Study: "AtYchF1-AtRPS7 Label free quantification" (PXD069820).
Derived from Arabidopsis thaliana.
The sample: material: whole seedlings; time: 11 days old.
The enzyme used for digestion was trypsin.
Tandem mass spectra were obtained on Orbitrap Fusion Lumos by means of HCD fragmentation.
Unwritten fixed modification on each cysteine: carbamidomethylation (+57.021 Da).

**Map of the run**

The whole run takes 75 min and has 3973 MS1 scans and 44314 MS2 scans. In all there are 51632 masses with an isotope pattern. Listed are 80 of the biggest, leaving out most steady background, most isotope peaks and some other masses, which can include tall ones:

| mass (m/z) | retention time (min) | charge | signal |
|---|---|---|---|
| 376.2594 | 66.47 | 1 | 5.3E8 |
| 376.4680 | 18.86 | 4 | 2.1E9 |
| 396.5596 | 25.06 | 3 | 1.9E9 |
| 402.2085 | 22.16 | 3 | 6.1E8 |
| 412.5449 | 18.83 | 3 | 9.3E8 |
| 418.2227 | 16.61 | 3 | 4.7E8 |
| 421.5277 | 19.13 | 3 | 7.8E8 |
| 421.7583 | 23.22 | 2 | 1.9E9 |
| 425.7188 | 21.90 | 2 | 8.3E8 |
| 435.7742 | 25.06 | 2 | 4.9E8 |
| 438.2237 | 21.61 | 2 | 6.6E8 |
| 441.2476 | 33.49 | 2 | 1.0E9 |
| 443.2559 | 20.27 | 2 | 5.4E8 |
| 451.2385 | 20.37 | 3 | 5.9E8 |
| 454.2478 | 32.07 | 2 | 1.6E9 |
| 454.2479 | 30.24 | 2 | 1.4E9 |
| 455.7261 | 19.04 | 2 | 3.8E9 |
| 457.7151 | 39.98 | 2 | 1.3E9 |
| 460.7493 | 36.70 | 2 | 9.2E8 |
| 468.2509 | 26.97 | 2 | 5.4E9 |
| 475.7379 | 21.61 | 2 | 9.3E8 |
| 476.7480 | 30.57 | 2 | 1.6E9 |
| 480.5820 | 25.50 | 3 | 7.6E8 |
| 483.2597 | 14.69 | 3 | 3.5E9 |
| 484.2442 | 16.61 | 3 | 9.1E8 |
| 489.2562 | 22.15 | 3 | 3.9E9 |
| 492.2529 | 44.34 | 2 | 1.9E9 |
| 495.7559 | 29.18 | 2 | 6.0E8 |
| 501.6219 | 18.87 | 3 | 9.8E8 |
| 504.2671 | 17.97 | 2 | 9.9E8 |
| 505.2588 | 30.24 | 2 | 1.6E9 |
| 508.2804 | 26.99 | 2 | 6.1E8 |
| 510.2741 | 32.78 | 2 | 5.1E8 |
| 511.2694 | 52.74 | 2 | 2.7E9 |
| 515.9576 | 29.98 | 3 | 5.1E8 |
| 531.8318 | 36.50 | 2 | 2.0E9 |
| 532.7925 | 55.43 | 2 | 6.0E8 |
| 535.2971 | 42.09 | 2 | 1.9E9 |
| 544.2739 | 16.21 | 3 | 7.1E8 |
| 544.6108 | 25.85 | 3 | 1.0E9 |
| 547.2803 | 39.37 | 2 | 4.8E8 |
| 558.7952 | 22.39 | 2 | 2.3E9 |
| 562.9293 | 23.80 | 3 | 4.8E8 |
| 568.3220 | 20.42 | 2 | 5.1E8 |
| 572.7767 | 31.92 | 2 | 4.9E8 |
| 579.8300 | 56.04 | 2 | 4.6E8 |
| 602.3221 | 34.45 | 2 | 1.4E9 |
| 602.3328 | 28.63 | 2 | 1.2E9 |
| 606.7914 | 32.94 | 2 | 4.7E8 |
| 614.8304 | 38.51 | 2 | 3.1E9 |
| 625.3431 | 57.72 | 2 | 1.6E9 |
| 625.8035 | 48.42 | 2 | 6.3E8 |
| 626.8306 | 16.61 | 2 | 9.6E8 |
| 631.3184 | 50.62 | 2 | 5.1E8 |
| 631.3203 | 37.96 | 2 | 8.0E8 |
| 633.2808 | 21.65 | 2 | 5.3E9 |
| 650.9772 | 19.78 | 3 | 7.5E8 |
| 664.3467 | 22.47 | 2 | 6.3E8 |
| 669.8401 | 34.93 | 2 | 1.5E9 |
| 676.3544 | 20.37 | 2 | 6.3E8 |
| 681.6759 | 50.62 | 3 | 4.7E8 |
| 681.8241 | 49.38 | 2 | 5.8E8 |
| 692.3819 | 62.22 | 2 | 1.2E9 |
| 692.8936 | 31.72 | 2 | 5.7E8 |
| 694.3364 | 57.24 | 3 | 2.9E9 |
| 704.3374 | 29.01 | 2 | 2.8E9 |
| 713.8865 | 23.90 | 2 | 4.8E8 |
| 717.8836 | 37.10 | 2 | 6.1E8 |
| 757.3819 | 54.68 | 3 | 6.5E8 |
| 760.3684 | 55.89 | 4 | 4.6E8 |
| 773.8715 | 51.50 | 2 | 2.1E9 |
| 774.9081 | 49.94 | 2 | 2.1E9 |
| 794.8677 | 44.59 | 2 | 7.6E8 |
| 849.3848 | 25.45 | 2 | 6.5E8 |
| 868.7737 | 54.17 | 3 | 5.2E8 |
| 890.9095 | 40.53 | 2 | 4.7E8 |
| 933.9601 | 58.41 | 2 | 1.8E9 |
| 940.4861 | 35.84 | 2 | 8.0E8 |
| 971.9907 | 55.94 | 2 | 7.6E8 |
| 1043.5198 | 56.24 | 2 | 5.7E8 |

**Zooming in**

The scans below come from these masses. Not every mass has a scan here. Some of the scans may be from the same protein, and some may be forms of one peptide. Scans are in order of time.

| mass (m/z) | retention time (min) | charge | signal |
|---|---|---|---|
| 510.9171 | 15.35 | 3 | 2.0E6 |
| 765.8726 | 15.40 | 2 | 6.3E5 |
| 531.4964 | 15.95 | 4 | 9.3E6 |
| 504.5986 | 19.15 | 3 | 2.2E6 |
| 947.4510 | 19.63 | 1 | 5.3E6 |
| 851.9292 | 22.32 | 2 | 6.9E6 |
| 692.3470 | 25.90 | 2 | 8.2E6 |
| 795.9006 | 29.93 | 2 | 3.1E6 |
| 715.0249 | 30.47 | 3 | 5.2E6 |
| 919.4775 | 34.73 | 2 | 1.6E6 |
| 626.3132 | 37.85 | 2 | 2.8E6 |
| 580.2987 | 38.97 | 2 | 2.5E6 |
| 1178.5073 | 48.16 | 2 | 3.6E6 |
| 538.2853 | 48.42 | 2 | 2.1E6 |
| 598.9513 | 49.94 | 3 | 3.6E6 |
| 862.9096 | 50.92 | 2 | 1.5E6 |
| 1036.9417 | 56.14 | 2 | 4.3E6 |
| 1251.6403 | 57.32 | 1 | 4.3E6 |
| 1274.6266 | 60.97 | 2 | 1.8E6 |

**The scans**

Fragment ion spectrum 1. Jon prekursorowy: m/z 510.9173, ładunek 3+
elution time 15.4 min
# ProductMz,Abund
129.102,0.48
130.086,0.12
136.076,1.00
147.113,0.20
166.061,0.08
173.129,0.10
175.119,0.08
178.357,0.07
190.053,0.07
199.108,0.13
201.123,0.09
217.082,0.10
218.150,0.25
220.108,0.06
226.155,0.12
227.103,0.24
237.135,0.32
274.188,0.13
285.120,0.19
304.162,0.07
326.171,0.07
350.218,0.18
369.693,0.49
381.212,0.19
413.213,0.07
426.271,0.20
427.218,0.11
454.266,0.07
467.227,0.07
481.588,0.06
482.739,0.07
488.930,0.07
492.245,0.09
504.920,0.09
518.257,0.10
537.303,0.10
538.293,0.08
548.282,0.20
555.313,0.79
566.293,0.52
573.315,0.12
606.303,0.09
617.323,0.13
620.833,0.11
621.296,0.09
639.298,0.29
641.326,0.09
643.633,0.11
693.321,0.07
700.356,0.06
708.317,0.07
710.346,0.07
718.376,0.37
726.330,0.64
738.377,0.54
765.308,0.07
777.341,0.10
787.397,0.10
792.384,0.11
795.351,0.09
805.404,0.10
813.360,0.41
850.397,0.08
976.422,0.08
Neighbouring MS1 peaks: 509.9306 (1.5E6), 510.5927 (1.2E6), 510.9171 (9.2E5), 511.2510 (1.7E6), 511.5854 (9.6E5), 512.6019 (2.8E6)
Peak annotations:
- y1, 147.11
- y2, 218.15
- y3, 381.21
- y5, 639.30
- y6, 726.33
- y7, 813.36
- y8, 976.42
- b2, 226.16
- b4, 426.27
- b5, 555.31
- b6, 718.38
- b7, 805.40
- y1-H2O, 129.10
- y1-NH3, 130.09
- y2-NH3, 201.12
- y4-H2O, 492.25
- y6-H2O, 708.32
- y7-H2O, 795.35
- b5-H2O, 537.30
- b7-H2O, 787.40
- int. PT, 199.11
- int. SE, 217.08
- int. PTVE, 427.22
- imm. Y, 136.08
Possible identities:
- KPTVEYSSEEYAK | high, 99%
Source protein: Tropinone reductase homolog At5g06060 (At5g06060, Q9LHT0)

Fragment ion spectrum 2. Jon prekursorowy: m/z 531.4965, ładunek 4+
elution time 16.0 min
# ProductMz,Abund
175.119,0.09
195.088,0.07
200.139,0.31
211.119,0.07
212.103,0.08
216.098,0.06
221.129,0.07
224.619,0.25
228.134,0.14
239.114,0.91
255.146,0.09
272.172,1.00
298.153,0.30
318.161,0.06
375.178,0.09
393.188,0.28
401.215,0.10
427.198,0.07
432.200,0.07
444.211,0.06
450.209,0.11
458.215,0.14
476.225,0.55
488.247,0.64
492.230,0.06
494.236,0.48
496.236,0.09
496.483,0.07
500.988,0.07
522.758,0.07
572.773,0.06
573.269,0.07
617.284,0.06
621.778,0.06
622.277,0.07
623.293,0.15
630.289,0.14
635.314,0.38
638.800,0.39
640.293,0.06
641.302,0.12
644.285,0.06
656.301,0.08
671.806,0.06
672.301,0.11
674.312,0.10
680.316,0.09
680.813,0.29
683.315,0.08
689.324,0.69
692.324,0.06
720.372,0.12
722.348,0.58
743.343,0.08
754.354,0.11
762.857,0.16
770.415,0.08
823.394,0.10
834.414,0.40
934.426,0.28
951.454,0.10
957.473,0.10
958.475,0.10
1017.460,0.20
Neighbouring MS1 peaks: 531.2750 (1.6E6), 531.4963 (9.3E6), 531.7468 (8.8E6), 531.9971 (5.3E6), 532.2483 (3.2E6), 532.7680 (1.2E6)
Peak annotations: nothing assigned
Possible identities: unidentified

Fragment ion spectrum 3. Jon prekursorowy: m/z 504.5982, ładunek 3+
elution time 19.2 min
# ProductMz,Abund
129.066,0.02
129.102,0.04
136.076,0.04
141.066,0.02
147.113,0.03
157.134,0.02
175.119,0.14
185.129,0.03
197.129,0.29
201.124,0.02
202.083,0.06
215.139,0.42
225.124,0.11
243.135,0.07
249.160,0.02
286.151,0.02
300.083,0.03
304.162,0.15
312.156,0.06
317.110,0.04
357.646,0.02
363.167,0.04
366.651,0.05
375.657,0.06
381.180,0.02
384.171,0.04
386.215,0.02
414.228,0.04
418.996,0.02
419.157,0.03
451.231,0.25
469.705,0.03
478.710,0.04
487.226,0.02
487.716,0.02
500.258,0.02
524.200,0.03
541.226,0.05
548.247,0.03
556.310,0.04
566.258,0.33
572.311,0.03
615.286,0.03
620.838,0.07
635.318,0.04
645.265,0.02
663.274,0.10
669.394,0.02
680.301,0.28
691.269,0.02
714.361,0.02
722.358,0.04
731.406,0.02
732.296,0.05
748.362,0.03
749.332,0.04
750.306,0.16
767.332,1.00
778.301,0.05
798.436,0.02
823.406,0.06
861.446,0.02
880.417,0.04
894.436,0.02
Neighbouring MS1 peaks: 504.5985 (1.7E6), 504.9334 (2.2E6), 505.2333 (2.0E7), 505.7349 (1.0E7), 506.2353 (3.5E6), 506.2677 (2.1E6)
Peak annotations:
- y1, 175.12
- y3, 386.22
- y4, 500.26
- y5, 615.29
- b6, 556.31
- b7, 669.39
- b8, 798.44
Possible identities:
- KGAEAVIEVDNPNR | fairly high, 90%
Source protein: 28 kDa heat/acid-stable phosphoprotein-like protein (MUSE7, Q9FNM0)
Probable co-eluting peptide: ELSNDFER/2 at m/z 505.23, with b2 243.14, y2 304.16, y3 451.23, y4 566.26, y5 680.30, y6 767.33, y7 880.42

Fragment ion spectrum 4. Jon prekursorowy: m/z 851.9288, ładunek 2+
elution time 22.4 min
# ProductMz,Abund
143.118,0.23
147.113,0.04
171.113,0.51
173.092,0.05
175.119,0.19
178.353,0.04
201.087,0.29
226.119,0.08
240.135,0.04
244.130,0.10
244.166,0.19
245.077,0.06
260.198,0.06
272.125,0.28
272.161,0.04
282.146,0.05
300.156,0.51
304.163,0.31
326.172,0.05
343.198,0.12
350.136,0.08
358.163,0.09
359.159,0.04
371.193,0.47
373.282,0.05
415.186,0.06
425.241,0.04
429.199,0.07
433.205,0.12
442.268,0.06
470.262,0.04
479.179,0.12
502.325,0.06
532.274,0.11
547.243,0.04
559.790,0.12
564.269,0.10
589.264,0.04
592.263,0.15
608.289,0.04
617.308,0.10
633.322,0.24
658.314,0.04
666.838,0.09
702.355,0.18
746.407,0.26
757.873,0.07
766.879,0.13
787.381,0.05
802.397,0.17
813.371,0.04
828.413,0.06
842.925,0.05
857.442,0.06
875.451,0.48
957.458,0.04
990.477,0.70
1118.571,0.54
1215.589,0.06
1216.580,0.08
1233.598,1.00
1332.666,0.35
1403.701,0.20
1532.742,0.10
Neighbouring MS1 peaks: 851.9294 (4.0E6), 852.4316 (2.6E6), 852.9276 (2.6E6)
Peak annotations:
- y1, 175.12
- y2, 304.16
- y3, 433.21
- y4, 532.27
- y5, 633.32
- y6, 746.41
- y7, 875.45
- y8, 990.48
- y9, 1118.57
- y9++, 559.79
- y10, 1233.60
- y10++, 617.31
- y11, 1332.67
- y11++, 666.84
- y12, 1403.70
- y12++, 702.36
- y13, 1532.74
- y13++, 766.88
- y14++, 802.40
- b2, 171.11
- b3, 300.16
- b4, 371.19
- b5, 470.26
- b8, 828.41
- b9, 957.46
- y7-H2O, 857.44
- y10-H2O, 1215.59
- y10-NH3, 1216.58
- y13-H2O++, 757.87
- b3-H2O, 282.15
- a2, 143.12
- a3, 272.16
- a4, 343.20
- a5, 442.27
- p-H2O++, 842.93
- int. AE-CO, 173.09
- int. AE, 201.09
- int. DK, 244.13
- int. DE, 245.08
- int. AEA, 272.13
- int. DEL, 358.16
- int. DKD, 359.16
- int. EAVD, 415.19
Possible identities:
- VAEAVDKDELTVEER | high, 99%
Source protein: 14-3-3-like protein GF14 phi (GRF4, P46077)

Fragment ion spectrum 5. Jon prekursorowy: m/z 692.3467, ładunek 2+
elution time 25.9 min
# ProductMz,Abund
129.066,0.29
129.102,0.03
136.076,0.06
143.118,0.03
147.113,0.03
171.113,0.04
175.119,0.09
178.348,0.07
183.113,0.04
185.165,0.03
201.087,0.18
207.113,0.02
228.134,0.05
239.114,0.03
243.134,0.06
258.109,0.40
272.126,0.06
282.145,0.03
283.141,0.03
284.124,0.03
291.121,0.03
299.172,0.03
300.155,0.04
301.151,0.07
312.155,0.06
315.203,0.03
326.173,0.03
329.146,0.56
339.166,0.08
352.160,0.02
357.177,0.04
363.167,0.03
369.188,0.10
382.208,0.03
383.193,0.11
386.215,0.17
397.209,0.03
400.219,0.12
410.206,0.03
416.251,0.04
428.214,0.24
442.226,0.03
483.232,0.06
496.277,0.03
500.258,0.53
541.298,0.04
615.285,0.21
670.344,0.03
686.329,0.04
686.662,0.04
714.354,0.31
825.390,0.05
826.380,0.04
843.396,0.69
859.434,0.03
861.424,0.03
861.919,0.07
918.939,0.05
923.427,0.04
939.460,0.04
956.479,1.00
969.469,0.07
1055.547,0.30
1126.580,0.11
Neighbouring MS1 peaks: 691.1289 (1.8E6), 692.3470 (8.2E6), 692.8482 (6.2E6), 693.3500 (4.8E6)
Against scan 3, this peptide measures about 128.09 Da lighter. Shared peaks include scan 3's y1, y3, y4 and y5. Moved by the same mass: scan 3's b6 to 428.21 (b5 here), b7 to 541.30 (b6 here), b8 to 670.34 (b7 here).
Peak annotations:
- y1, 175.12
- y3, 386.22
- y4, 500.26
- y5, 615.29
- y6, 714.35
- y7, 843.40
- y8, 956.48
- y9, 1055.55
- y10, 1126.58
- b2, 129.07
- b3, 258.11
- b4, 329.15
- b5, 428.21
- b6, 541.30
- b7, 670.34
- y3-NH3, 369.19
- y4-NH3, 483.23
- y7-H2O, 825.39
- y8-NH3, 939.46
- b5-H2O, 410.21
- a4, 301.15
- a5, 400.22
- int. AV-CO, 143.12
- int. AV, 171.11
- int. AE, 201.09
- int. IE, 243.13
- int. AEA, 272.13
- int. EAV-H2O, 282.15
- int. EAV, 300.16
Possible identities:
- GAEAVIEVDNPNR | high, 99%
Source protein: 28 kDa heat/acid-stable phosphoprotein-like protein (MUSE7, Q9FNM0)

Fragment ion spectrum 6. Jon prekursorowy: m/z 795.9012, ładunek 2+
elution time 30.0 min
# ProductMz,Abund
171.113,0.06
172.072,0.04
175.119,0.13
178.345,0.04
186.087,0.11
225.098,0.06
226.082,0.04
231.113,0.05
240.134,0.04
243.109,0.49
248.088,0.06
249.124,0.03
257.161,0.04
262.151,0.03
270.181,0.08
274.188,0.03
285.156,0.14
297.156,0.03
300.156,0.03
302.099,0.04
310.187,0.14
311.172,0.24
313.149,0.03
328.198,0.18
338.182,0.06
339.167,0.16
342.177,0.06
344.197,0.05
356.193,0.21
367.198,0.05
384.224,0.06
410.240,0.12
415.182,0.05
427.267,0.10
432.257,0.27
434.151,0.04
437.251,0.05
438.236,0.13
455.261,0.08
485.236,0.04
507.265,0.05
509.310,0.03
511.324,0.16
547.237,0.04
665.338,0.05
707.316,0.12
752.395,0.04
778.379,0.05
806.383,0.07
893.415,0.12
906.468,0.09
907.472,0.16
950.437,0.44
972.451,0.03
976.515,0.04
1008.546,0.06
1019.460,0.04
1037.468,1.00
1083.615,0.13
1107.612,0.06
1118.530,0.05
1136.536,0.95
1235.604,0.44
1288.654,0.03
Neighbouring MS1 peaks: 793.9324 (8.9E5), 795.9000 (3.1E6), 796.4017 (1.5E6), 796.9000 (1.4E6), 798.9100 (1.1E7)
Peak annotations:
- y1, 175.12
- y2, 274.19
- y4, 432.26
- y6, 707.32
- y7, 806.38
- y8, 893.42
- y9, 950.44
- y10, 1037.47
- y11, 1136.54
- y12, 1235.60
- b2, 186.09
- b3, 243.11
- b4, 356.19
- b5, 455.26
- y2-NH3, 257.16
- y10-H2O, 1019.46
- y11-H2O, 1118.53
- b3-H2O, 225.10
- b3-NH3, 226.08
- b4-H2O, 338.18
- b4-NH3, 339.17
- b5-H2O, 437.25
- b5-NH3, 438.24
- a4, 328.20
- a5, 427.27
- int. GL, 171.11
- int. NG, 172.07
- int. GLV, 270.18
- int. NGL, 285.16
- int. NGLV, 384.22
Possible identities:
- ANGLVVSGSVCDASVR | high, 98%
Source protein: Tropinone reductase homolog At5g06060 (At5g06060, Q9LHT0)

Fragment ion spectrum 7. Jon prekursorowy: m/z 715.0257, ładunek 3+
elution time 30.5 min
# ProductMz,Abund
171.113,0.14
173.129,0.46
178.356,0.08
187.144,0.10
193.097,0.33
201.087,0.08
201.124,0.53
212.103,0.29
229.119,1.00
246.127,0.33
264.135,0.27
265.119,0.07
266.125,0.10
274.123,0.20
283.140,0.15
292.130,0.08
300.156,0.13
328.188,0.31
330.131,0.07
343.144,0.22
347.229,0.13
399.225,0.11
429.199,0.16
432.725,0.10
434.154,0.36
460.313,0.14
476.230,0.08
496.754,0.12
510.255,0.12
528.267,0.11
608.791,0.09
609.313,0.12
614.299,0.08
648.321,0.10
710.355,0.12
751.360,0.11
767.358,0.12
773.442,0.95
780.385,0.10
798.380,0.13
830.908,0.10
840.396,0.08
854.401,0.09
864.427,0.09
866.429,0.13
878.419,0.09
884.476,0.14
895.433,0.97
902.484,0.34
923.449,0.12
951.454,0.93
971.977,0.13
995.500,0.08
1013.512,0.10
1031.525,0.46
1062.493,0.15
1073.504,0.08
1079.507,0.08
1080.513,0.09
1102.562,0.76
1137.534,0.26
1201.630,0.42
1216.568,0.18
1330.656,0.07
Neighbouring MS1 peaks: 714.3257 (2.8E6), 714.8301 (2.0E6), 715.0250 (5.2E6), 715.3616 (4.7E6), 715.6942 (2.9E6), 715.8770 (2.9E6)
Peak annotations:
- y9, 854.40
- y10, 951.45
- y10++, 476.23
- y11, 1079.51
- y12, 1216.57
- y12++, 608.79
- y15++, 780.39
- y16++, 830.91
- y17++, 866.43
- y18++, 923.45
- y19++, 971.98
- y19+++, 648.32
- b2, 201.12
- y11-NH3, 1062.49
- a2, 173.13
- int. PNA, 283.14
- int. PNATVM, 614.30
- y11 iso1, 1080.51
Possible identities:
- SLPNATVMIHQPSGGYSGQAK | high, 99%
Source protein: ATP-dependent Clp protease proteolytic subunit 2, mitochondrial (CLPP2, Q9FN42)
Probable co-eluting peptide: VEVAEEPTDITVK/2 at m/z 715.38, with b2 229.12, b3 328.19, y3 347.23, b4 399.23, y4 460.31, b5 528.27, y7 773.44, y8 902.48, y9 1031.53, y10 1102.56, y11 1201.63

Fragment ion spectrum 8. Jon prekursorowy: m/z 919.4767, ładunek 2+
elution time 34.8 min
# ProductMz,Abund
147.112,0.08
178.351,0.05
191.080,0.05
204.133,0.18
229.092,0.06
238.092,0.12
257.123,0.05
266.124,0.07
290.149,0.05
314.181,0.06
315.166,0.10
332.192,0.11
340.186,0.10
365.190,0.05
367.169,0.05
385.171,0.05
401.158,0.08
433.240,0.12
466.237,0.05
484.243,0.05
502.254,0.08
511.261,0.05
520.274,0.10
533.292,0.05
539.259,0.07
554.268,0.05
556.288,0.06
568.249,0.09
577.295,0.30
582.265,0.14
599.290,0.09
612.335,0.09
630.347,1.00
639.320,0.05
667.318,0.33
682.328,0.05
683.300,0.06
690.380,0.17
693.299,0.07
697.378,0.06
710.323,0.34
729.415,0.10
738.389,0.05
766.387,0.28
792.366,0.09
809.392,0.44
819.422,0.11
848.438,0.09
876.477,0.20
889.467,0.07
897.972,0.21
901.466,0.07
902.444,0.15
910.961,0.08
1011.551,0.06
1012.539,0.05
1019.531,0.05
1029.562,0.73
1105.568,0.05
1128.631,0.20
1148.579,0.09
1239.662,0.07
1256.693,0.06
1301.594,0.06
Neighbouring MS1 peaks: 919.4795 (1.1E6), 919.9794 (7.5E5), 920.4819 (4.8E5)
Peak annotations:
- y1, 147.11
- y2, 204.13
- y3, 332.19
- y4, 433.24
- y5, 520.27
- y6, 577.30
- y7, 690.38
- y8, 819.42
- y10, 1029.56
- y11, 1128.63
- y12, 1256.69
- y13++, 697.38
- y17++, 848.44
- b3, 257.12
- b6, 582.27
- b7, 710.32
- b8, 809.39
- b10, 1019.53
- b11, 1148.58
- y3-H2O, 314.18
- y3-NH3, 315.17
- y10-H2O, 1011.55
- y10-NH3, 1012.54
- y12-NH3, 1239.66
- b7-NH3, 693.30
- b8-NH3, 792.37
- a6, 554.27
- a7, 682.33
- p-NH3++, 910.96
- int. HQ, 266.12
- int. PIE, 340.19
Possible identities:
- [Carbamyl]-VGGSTHQVPIEIGSTQGK | fairly high, 90%
Source protein: Small ribosomal subunit protein uS7cz/uS7cy (rps7-A, P61841)

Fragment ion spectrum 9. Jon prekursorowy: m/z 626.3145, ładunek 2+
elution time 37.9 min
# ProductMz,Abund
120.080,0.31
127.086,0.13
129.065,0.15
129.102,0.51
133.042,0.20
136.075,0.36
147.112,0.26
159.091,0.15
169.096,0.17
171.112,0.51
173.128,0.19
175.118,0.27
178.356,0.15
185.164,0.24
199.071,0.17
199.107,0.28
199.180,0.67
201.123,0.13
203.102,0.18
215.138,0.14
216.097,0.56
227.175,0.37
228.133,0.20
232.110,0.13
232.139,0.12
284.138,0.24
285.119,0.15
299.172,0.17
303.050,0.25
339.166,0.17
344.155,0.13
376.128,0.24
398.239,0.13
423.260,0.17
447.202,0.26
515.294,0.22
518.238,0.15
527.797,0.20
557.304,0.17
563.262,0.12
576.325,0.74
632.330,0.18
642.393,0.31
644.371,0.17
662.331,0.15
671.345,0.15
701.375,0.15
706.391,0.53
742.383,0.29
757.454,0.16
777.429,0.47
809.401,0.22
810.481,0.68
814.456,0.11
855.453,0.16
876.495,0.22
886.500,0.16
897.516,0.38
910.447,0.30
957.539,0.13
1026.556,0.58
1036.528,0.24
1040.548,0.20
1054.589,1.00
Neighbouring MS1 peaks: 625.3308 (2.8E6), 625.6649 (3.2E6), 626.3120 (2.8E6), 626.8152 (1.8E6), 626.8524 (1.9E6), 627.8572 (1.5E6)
Peak annotations:
- y1, 147.11
- y3, 423.26
- y5, 706.39
- y6, 777.43
- y7, 876.50
- y8, 1036.53
- b2, 216.10
- b3, 376.13
- y1-H2O, 129.10
- b2-NH3, 199.07
- imm. C(cam), 133.04
- imm. Y, 136.08
- imm. W, 159.09
Possible identities:
- TNCVAPWYIK | high, 99%
Source protein: Tropinone reductase homolog At5g06060 (At5g06060, Q9LHT0)
Probable co-eluting peptide: LIESPAPGIISR/2 at m/z 626.87, with y1 175.12, b2 227.18, y6 642.39, y8 810.48, y9 897.52, y10 1026.56

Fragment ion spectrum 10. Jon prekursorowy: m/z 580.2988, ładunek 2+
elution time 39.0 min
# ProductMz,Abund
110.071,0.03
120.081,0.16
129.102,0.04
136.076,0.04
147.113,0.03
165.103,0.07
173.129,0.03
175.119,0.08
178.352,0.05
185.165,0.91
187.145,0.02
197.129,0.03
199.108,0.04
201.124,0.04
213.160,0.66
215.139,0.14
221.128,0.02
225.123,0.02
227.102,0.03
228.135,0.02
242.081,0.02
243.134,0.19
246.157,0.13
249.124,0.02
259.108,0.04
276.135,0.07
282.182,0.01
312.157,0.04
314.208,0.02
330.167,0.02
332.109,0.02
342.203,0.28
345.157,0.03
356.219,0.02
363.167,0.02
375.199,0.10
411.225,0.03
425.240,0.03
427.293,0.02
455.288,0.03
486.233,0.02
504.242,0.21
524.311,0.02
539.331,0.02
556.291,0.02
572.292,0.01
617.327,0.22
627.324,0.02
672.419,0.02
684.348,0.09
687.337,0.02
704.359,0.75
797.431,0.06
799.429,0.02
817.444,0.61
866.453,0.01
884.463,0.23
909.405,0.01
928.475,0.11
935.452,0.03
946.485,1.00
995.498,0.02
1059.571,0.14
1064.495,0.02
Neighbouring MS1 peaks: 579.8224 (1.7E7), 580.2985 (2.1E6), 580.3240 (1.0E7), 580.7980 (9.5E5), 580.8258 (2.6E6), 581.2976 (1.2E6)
Peak annotations:
- y1, 175.12
- y4, 556.29
- y5, 627.32
- y6, 684.35
- y7, 797.43
- y8, 884.46
- b2, 276.14
- b3, 363.17
- y8-H2O, 866.45
- y9-NH3, 995.50
- b2-NH3, 259.11
- b3-H2O, 345.16
- imm. F, 120.08
- imm. Y, 136.08
Possible identities:
- FQSLGAAFYR | fairly high, 90%
Source protein: Ras-related protein RABG3a (RABG3A, Q948K8) (or a close relative)

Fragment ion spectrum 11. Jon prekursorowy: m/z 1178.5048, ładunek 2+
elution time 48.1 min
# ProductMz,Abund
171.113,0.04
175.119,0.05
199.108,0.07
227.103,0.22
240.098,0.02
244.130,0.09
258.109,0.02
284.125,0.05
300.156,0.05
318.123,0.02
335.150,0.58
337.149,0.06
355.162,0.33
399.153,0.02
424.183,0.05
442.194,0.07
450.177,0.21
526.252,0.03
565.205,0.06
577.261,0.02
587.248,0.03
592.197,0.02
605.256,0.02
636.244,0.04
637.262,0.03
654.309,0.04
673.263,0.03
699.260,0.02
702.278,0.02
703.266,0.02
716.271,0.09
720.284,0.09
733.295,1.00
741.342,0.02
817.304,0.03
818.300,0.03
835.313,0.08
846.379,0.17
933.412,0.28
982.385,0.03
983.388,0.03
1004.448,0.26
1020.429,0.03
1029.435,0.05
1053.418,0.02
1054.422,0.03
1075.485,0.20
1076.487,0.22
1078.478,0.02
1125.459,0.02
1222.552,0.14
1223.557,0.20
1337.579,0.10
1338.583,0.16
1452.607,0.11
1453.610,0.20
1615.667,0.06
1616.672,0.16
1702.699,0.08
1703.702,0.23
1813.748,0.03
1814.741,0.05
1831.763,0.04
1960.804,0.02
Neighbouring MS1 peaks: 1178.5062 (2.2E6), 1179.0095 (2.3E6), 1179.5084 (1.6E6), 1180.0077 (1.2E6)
Peak annotations:
- y1, 175.12
- y2, 335.15
- y3, 450.18
- y4, 565.21
- y5, 636.24
- y6, 733.30
- y7, 846.38
- y8, 933.41
- y9, 1004.45
- y10, 1075.49
- y11, 1222.55
- y12, 1337.58
- y13, 1452.61
- y14, 1615.67
- y15, 1702.70
- b2, 171.11
- b3, 300.16
- b5, 526.25
- b6, 654.31
- b7, 741.34
- y2-NH3, 318.12
- y6-NH3, 716.27
- y16-NH3, 1813.75
- int. EP-CO, 199.11
- int. EP, 227.10
- int. EQ-H2O, 240.10
- int. EQ, 258.11
- int. GEP, 284.13
- int. PEQ-H2O, 337.15
- int. PEQ, 355.16
- int. PADD, 399.15
- int. PEQS, 442.19
- int. PEQSY, 605.26
- int. PEQSYD, 720.28
- y10 iso1, 1076.49
- y11 iso1, 1223.56
- y12 iso1, 1338.58
- y16-NH3 iso1, 1814.74
Possible identities:
- LGEPEQSYDDFAASLPADDCR | high, 99%
Source protein: Actin-depolymerizing factor 2 (ADF2, Q39251)

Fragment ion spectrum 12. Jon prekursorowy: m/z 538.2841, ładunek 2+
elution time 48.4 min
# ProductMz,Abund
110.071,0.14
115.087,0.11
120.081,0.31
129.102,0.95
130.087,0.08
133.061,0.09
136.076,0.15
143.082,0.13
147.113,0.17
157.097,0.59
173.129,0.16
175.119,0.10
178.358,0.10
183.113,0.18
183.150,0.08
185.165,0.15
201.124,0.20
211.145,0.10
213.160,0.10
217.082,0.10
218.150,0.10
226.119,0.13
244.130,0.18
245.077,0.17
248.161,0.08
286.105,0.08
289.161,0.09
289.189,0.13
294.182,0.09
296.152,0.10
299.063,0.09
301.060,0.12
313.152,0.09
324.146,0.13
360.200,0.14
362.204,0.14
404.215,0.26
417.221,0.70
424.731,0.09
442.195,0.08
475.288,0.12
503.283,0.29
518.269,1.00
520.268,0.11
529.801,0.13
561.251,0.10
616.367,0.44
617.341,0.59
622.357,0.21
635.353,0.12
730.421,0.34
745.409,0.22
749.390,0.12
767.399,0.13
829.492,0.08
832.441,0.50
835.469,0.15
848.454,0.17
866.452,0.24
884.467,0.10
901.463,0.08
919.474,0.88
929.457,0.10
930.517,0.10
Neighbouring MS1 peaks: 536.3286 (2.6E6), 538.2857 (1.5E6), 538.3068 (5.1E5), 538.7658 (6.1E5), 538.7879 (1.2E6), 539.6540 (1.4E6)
Peak annotations:
- y1, 147.11
- y2, 218.15
- y3, 289.19
- y4, 404.22
- y5, 503.28
- y6, 616.37
- y7, 745.41
- y8, 832.44
- y9, 919.47
- b1, 157.10
- b2, 244.13
- b9, 929.46
- y1-NH3, 130.09
- y2-NH3, 201.12
- y9-H2O, 901.46
- b2-H2O, 226.12
- b3-H2O, 313.15
- b4-H2O, 442.20
- a1, 129.10
- int. AA-CO, 115.09
- int. AA, 143.08
- int. LV-CO, 185.17
- int. LV, 213.16
- int. SE, 217.08
Possible identities:
- [Carbamyl]-LSSELVDAAK | fairly high, 85%
Source protein: Small ribosomal subunit protein uS7cz/uS7cy (rps7-A, P61841)

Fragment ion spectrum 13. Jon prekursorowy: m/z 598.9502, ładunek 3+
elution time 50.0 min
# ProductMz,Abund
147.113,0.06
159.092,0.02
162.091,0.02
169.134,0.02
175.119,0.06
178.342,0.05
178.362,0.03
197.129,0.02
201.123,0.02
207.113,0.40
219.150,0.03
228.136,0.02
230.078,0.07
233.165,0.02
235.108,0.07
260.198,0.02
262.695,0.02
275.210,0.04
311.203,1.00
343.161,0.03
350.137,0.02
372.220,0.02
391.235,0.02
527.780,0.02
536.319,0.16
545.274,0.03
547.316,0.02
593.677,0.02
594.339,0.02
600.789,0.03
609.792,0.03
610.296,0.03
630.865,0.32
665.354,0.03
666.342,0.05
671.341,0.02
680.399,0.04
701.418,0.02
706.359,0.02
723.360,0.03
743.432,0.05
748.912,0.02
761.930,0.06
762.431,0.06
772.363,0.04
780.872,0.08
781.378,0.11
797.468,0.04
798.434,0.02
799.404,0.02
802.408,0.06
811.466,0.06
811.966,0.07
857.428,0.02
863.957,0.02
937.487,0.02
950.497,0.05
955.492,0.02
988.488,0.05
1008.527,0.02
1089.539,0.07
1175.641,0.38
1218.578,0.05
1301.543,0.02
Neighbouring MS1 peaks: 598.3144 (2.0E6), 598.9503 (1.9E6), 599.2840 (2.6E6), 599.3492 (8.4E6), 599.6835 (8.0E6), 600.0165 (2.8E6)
Peak annotations:
- y1, 147.11
- y2, 260.20
- y5, 665.35
- y6, 802.41
- y7, 988.49
- y8, 1089.54
- y8++, 545.27
- y9, 1218.58
- y9++, 609.79
- y10++, 666.34
- y11++, 723.36
- y12++, 780.87
- b2, 235.11
- b3, 350.14
- y9-H2O++, 600.79
- y12-NH3++, 772.36
- a2, 207.11
- int. DNL, 343.16
- imm. W, 159.09
- y9++ iso1, 610.30
- y12++ iso1, 781.38
Possible identities:
- SFDNLETWHEEFLK | high, 99%
Source protein: Ras-related protein RABG3a (RABG3A, Q948K8)

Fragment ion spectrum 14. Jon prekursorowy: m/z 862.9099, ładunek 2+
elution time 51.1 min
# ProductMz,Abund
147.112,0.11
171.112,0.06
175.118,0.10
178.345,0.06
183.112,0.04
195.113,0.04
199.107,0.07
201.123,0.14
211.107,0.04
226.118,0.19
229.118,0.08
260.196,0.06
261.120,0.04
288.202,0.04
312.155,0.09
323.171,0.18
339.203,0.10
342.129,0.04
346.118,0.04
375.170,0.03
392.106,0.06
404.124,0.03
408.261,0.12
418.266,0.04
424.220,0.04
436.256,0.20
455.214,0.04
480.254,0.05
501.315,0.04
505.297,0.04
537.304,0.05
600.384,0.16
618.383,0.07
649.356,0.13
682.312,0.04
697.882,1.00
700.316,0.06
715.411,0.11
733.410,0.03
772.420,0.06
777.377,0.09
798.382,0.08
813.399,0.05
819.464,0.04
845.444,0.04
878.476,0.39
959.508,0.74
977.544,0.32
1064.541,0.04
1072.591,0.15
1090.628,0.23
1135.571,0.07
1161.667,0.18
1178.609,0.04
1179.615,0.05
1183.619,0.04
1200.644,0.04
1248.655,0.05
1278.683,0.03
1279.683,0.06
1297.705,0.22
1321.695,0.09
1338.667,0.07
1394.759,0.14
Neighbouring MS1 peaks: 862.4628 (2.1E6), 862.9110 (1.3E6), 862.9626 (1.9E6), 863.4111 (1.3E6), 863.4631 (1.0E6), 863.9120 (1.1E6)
Peak annotations:
- y1, 175.12
- y2, 288.20
- y4, 501.32
- y5, 600.38
- y6, 715.41
- y7, 878.48
- y8, 977.54
- y9, 1090.63
- y10, 1161.67
- y11, 1321.70
- b4, 404.12
- y9-NH3++, 537.30
- int. CCA, 392.11
Possible identities:
- GADCCALVYDVNVLR | high, 99%
Source protein: Ras-related protein RABG3a (RABG3A, Q948K8)
Probable co-eluting peptide: EVTPPQIPEDLSSAIK/2 at m/z 862.46, with y1 147.11, b2 229.12, y2 260.20, y4 418.27, y5 505.30, y6 618.38, y7 733.41, y9 959.51, y10 1072.59, y11 1200.64, y12 1297.71, y13 1394.76

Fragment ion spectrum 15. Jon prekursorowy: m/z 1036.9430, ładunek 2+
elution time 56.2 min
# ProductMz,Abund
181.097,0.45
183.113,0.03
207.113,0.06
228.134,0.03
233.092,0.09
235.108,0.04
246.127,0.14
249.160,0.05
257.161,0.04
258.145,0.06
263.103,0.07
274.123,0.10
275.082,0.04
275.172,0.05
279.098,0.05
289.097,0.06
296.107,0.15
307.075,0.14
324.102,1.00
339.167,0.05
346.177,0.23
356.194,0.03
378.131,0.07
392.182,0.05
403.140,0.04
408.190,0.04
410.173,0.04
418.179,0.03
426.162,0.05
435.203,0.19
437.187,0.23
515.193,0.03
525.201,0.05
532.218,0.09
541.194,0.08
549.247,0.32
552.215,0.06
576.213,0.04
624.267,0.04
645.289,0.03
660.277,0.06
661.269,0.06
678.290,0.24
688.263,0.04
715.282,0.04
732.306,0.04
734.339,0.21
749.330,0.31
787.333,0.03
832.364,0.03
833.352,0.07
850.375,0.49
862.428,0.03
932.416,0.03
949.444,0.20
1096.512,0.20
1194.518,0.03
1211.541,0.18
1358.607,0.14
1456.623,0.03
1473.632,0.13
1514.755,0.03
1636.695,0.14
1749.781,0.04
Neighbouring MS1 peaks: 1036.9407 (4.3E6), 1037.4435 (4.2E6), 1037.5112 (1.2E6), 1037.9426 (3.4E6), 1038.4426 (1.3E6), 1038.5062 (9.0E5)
Peak annotations:
- y2, 275.17
- y3, 435.20
- y4, 549.25
- y5, 678.29
- y6, 749.33
- y7, 850.38
- y8, 949.44
- y9, 1096.51
- y10, 1211.54
- y11, 1358.61
- y12, 1473.63
- y13, 1636.70
- y14, 1749.78
- b2, 324.10
- b3, 437.19
- b5, 715.28
- y2-H2O, 257.16
- y2-NH3, 258.15
- y3-NH3, 418.18
- y4-NH3, 532.22
- y5-H2O, 660.28
- y5-NH3, 661.27
- y6-NH3, 732.31
- y7-H2O, 832.36
- y7-NH3, 833.35
- y8-NH3, 932.42
- y10-NH3, 1194.52
- a2, 296.11
- int. DF-CO, 235.11
- int. CI-CO, 246.13
- int. DF, 263.10
- int. CI, 274.12
- int. NC, 275.08
- int. YD, 279.10
- int. CQ, 289.10
- int. DFD, 378.13
- int. IYD, 392.18
- int. NCQ, 403.14
- int. FDF, 410.17
- int. DFDF, 525.20
- int. YDFD, 541.19
- int. CIYD, 552.22
Possible identities:
- YCIYDFDFVTAENCQK | high, 99%
Source protein: Actin-depolymerizing factor 2 (ADF2, Q39251)

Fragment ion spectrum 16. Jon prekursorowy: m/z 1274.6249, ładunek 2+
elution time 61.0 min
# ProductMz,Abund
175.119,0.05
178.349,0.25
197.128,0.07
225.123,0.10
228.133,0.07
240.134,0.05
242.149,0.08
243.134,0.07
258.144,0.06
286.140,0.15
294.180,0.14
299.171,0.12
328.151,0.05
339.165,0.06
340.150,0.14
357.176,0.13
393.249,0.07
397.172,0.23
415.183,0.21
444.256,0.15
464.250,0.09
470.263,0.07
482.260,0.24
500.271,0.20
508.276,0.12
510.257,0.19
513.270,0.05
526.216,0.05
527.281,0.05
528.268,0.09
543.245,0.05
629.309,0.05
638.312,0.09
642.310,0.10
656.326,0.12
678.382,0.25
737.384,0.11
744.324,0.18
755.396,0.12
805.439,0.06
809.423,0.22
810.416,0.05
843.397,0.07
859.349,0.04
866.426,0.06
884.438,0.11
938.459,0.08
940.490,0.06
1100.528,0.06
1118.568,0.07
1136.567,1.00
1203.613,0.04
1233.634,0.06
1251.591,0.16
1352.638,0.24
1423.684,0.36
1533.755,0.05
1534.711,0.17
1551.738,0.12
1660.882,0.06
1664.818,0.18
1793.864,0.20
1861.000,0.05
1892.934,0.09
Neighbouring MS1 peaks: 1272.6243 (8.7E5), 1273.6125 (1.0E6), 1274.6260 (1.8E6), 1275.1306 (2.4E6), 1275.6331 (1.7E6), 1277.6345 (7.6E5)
Peak annotations:
- y2, 294.18
- y3, 393.25
- y4, 508.28
- y6, 678.38
- y7, 809.42
- y8, 938.46
- y10, 1136.57
- y11, 1251.59
- y12, 1352.64
- y13, 1423.68
- y14, 1551.74
- y15, 1664.82
- y16, 1793.86
- y17, 1892.93
- b2, 243.13
- b4, 415.18
- b5, 528.27
- b6, 656.33
- b7, 755.40
- b8, 884.44
- y10-H2O, 1118.57
- y14-NH3, 1534.71
- b2-H2O, 225.12
- b3-H2O, 340.15
- b4-H2O, 397.17
- b5-H2O, 510.26
- b6-H2O, 638.31
- b7-H2O, 737.38
- b8-H2O, 866.43
- a5, 500.27
- int. QV, 228.13
- int. IQ, 242.15
- int. LDG, 286.14
- int. GIQ, 299.17
- int. PTE, 328.15
- int. QVE-H2O, 339.17
- int. QVE, 357.18
- int. IQVE, 470.26
Possible identities:
- ELDGIQVELQATDPTEMGLDVFK | high, 99%
Source protein: Actin-depolymerizing factor 2 (ADF2, Q39251)

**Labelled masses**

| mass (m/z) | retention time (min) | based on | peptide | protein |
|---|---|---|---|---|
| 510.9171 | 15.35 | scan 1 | KPTVEYSSEEYAK | At5g06060 |
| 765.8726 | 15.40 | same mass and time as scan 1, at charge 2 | KPTVEYSSEEYAK | At5g06060 |
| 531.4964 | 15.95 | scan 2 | unlabelled | - |
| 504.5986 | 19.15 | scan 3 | KGAEAVIEVDNPNR | MUSE7 |
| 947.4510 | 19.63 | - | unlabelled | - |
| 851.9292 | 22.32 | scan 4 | VAEAVDKDELTVEER | GRF4 |
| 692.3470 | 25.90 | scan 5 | GAEAVIEVDNPNR | MUSE7 |
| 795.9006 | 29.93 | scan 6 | ANGLVVSGSVCDASVR | At5g06060 |
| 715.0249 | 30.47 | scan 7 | SLPNATVMIHQPSGGYSGQAK | CLPP2 |
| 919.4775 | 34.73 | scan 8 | [Carbamyl]-VGGSTHQVPIEIGSTQGK | rps7-A |
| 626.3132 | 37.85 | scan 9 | TNCVAPWYIK | At5g06060 |
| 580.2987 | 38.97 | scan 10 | FQSLGAAFYR | RABG3A (or a close relative) |
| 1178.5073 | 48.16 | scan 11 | LGEPEQSYDDFAASLPADDCR | ADF2 |
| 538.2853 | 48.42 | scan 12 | [Carbamyl]-LSSELVDAAK | rps7-A |
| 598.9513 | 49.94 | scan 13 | SFDNLETWHEEFLK | RABG3A |
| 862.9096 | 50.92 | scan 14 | GADCCALVYDVNVLR | RABG3A |
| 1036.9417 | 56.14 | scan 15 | YCIYDFDFVTAENCQK | ADF2 |
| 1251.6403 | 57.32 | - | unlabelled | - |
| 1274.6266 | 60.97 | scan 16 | ELDGIQVELQATDPTEMGLDVFK | ADF2 |

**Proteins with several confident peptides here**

- Scans 1, 6 and 9: 3 peptides of Tropinone reductase homolog At5g06060 (At5g06060, Q9LHT0). These scans cover residues 57-72, 103-115 and 186-195 of its 264 residues.
- Scans 3 and 5: 2 peptides of 28 kDa heat/acid-stable phosphoprotein-like protein (MUSE7, Q9FNM0). These scans cover residues 66-79 of its 164 residues.
- Scans 8 and 12: 2 peptides of Small ribosomal subunit protein uS7cz/uS7cy (rps7-A, P61841). These scans cover residues 80-97 and 120-129 of its 155 residues.
- Scans 10, 13 and 14: 3 peptides of Ras-related protein RABG3a (RABG3A, Q948K8). These scans cover residues 70-108 of its 206 residues. 1 of the peptides could also come from a close relative.
- Scans 11, 15 and 16: 3 peptides of Actin-depolymerizing factor 2 (ADF2, Q39251). These scans cover residues 44-80 and 111-133 of its 137 residues.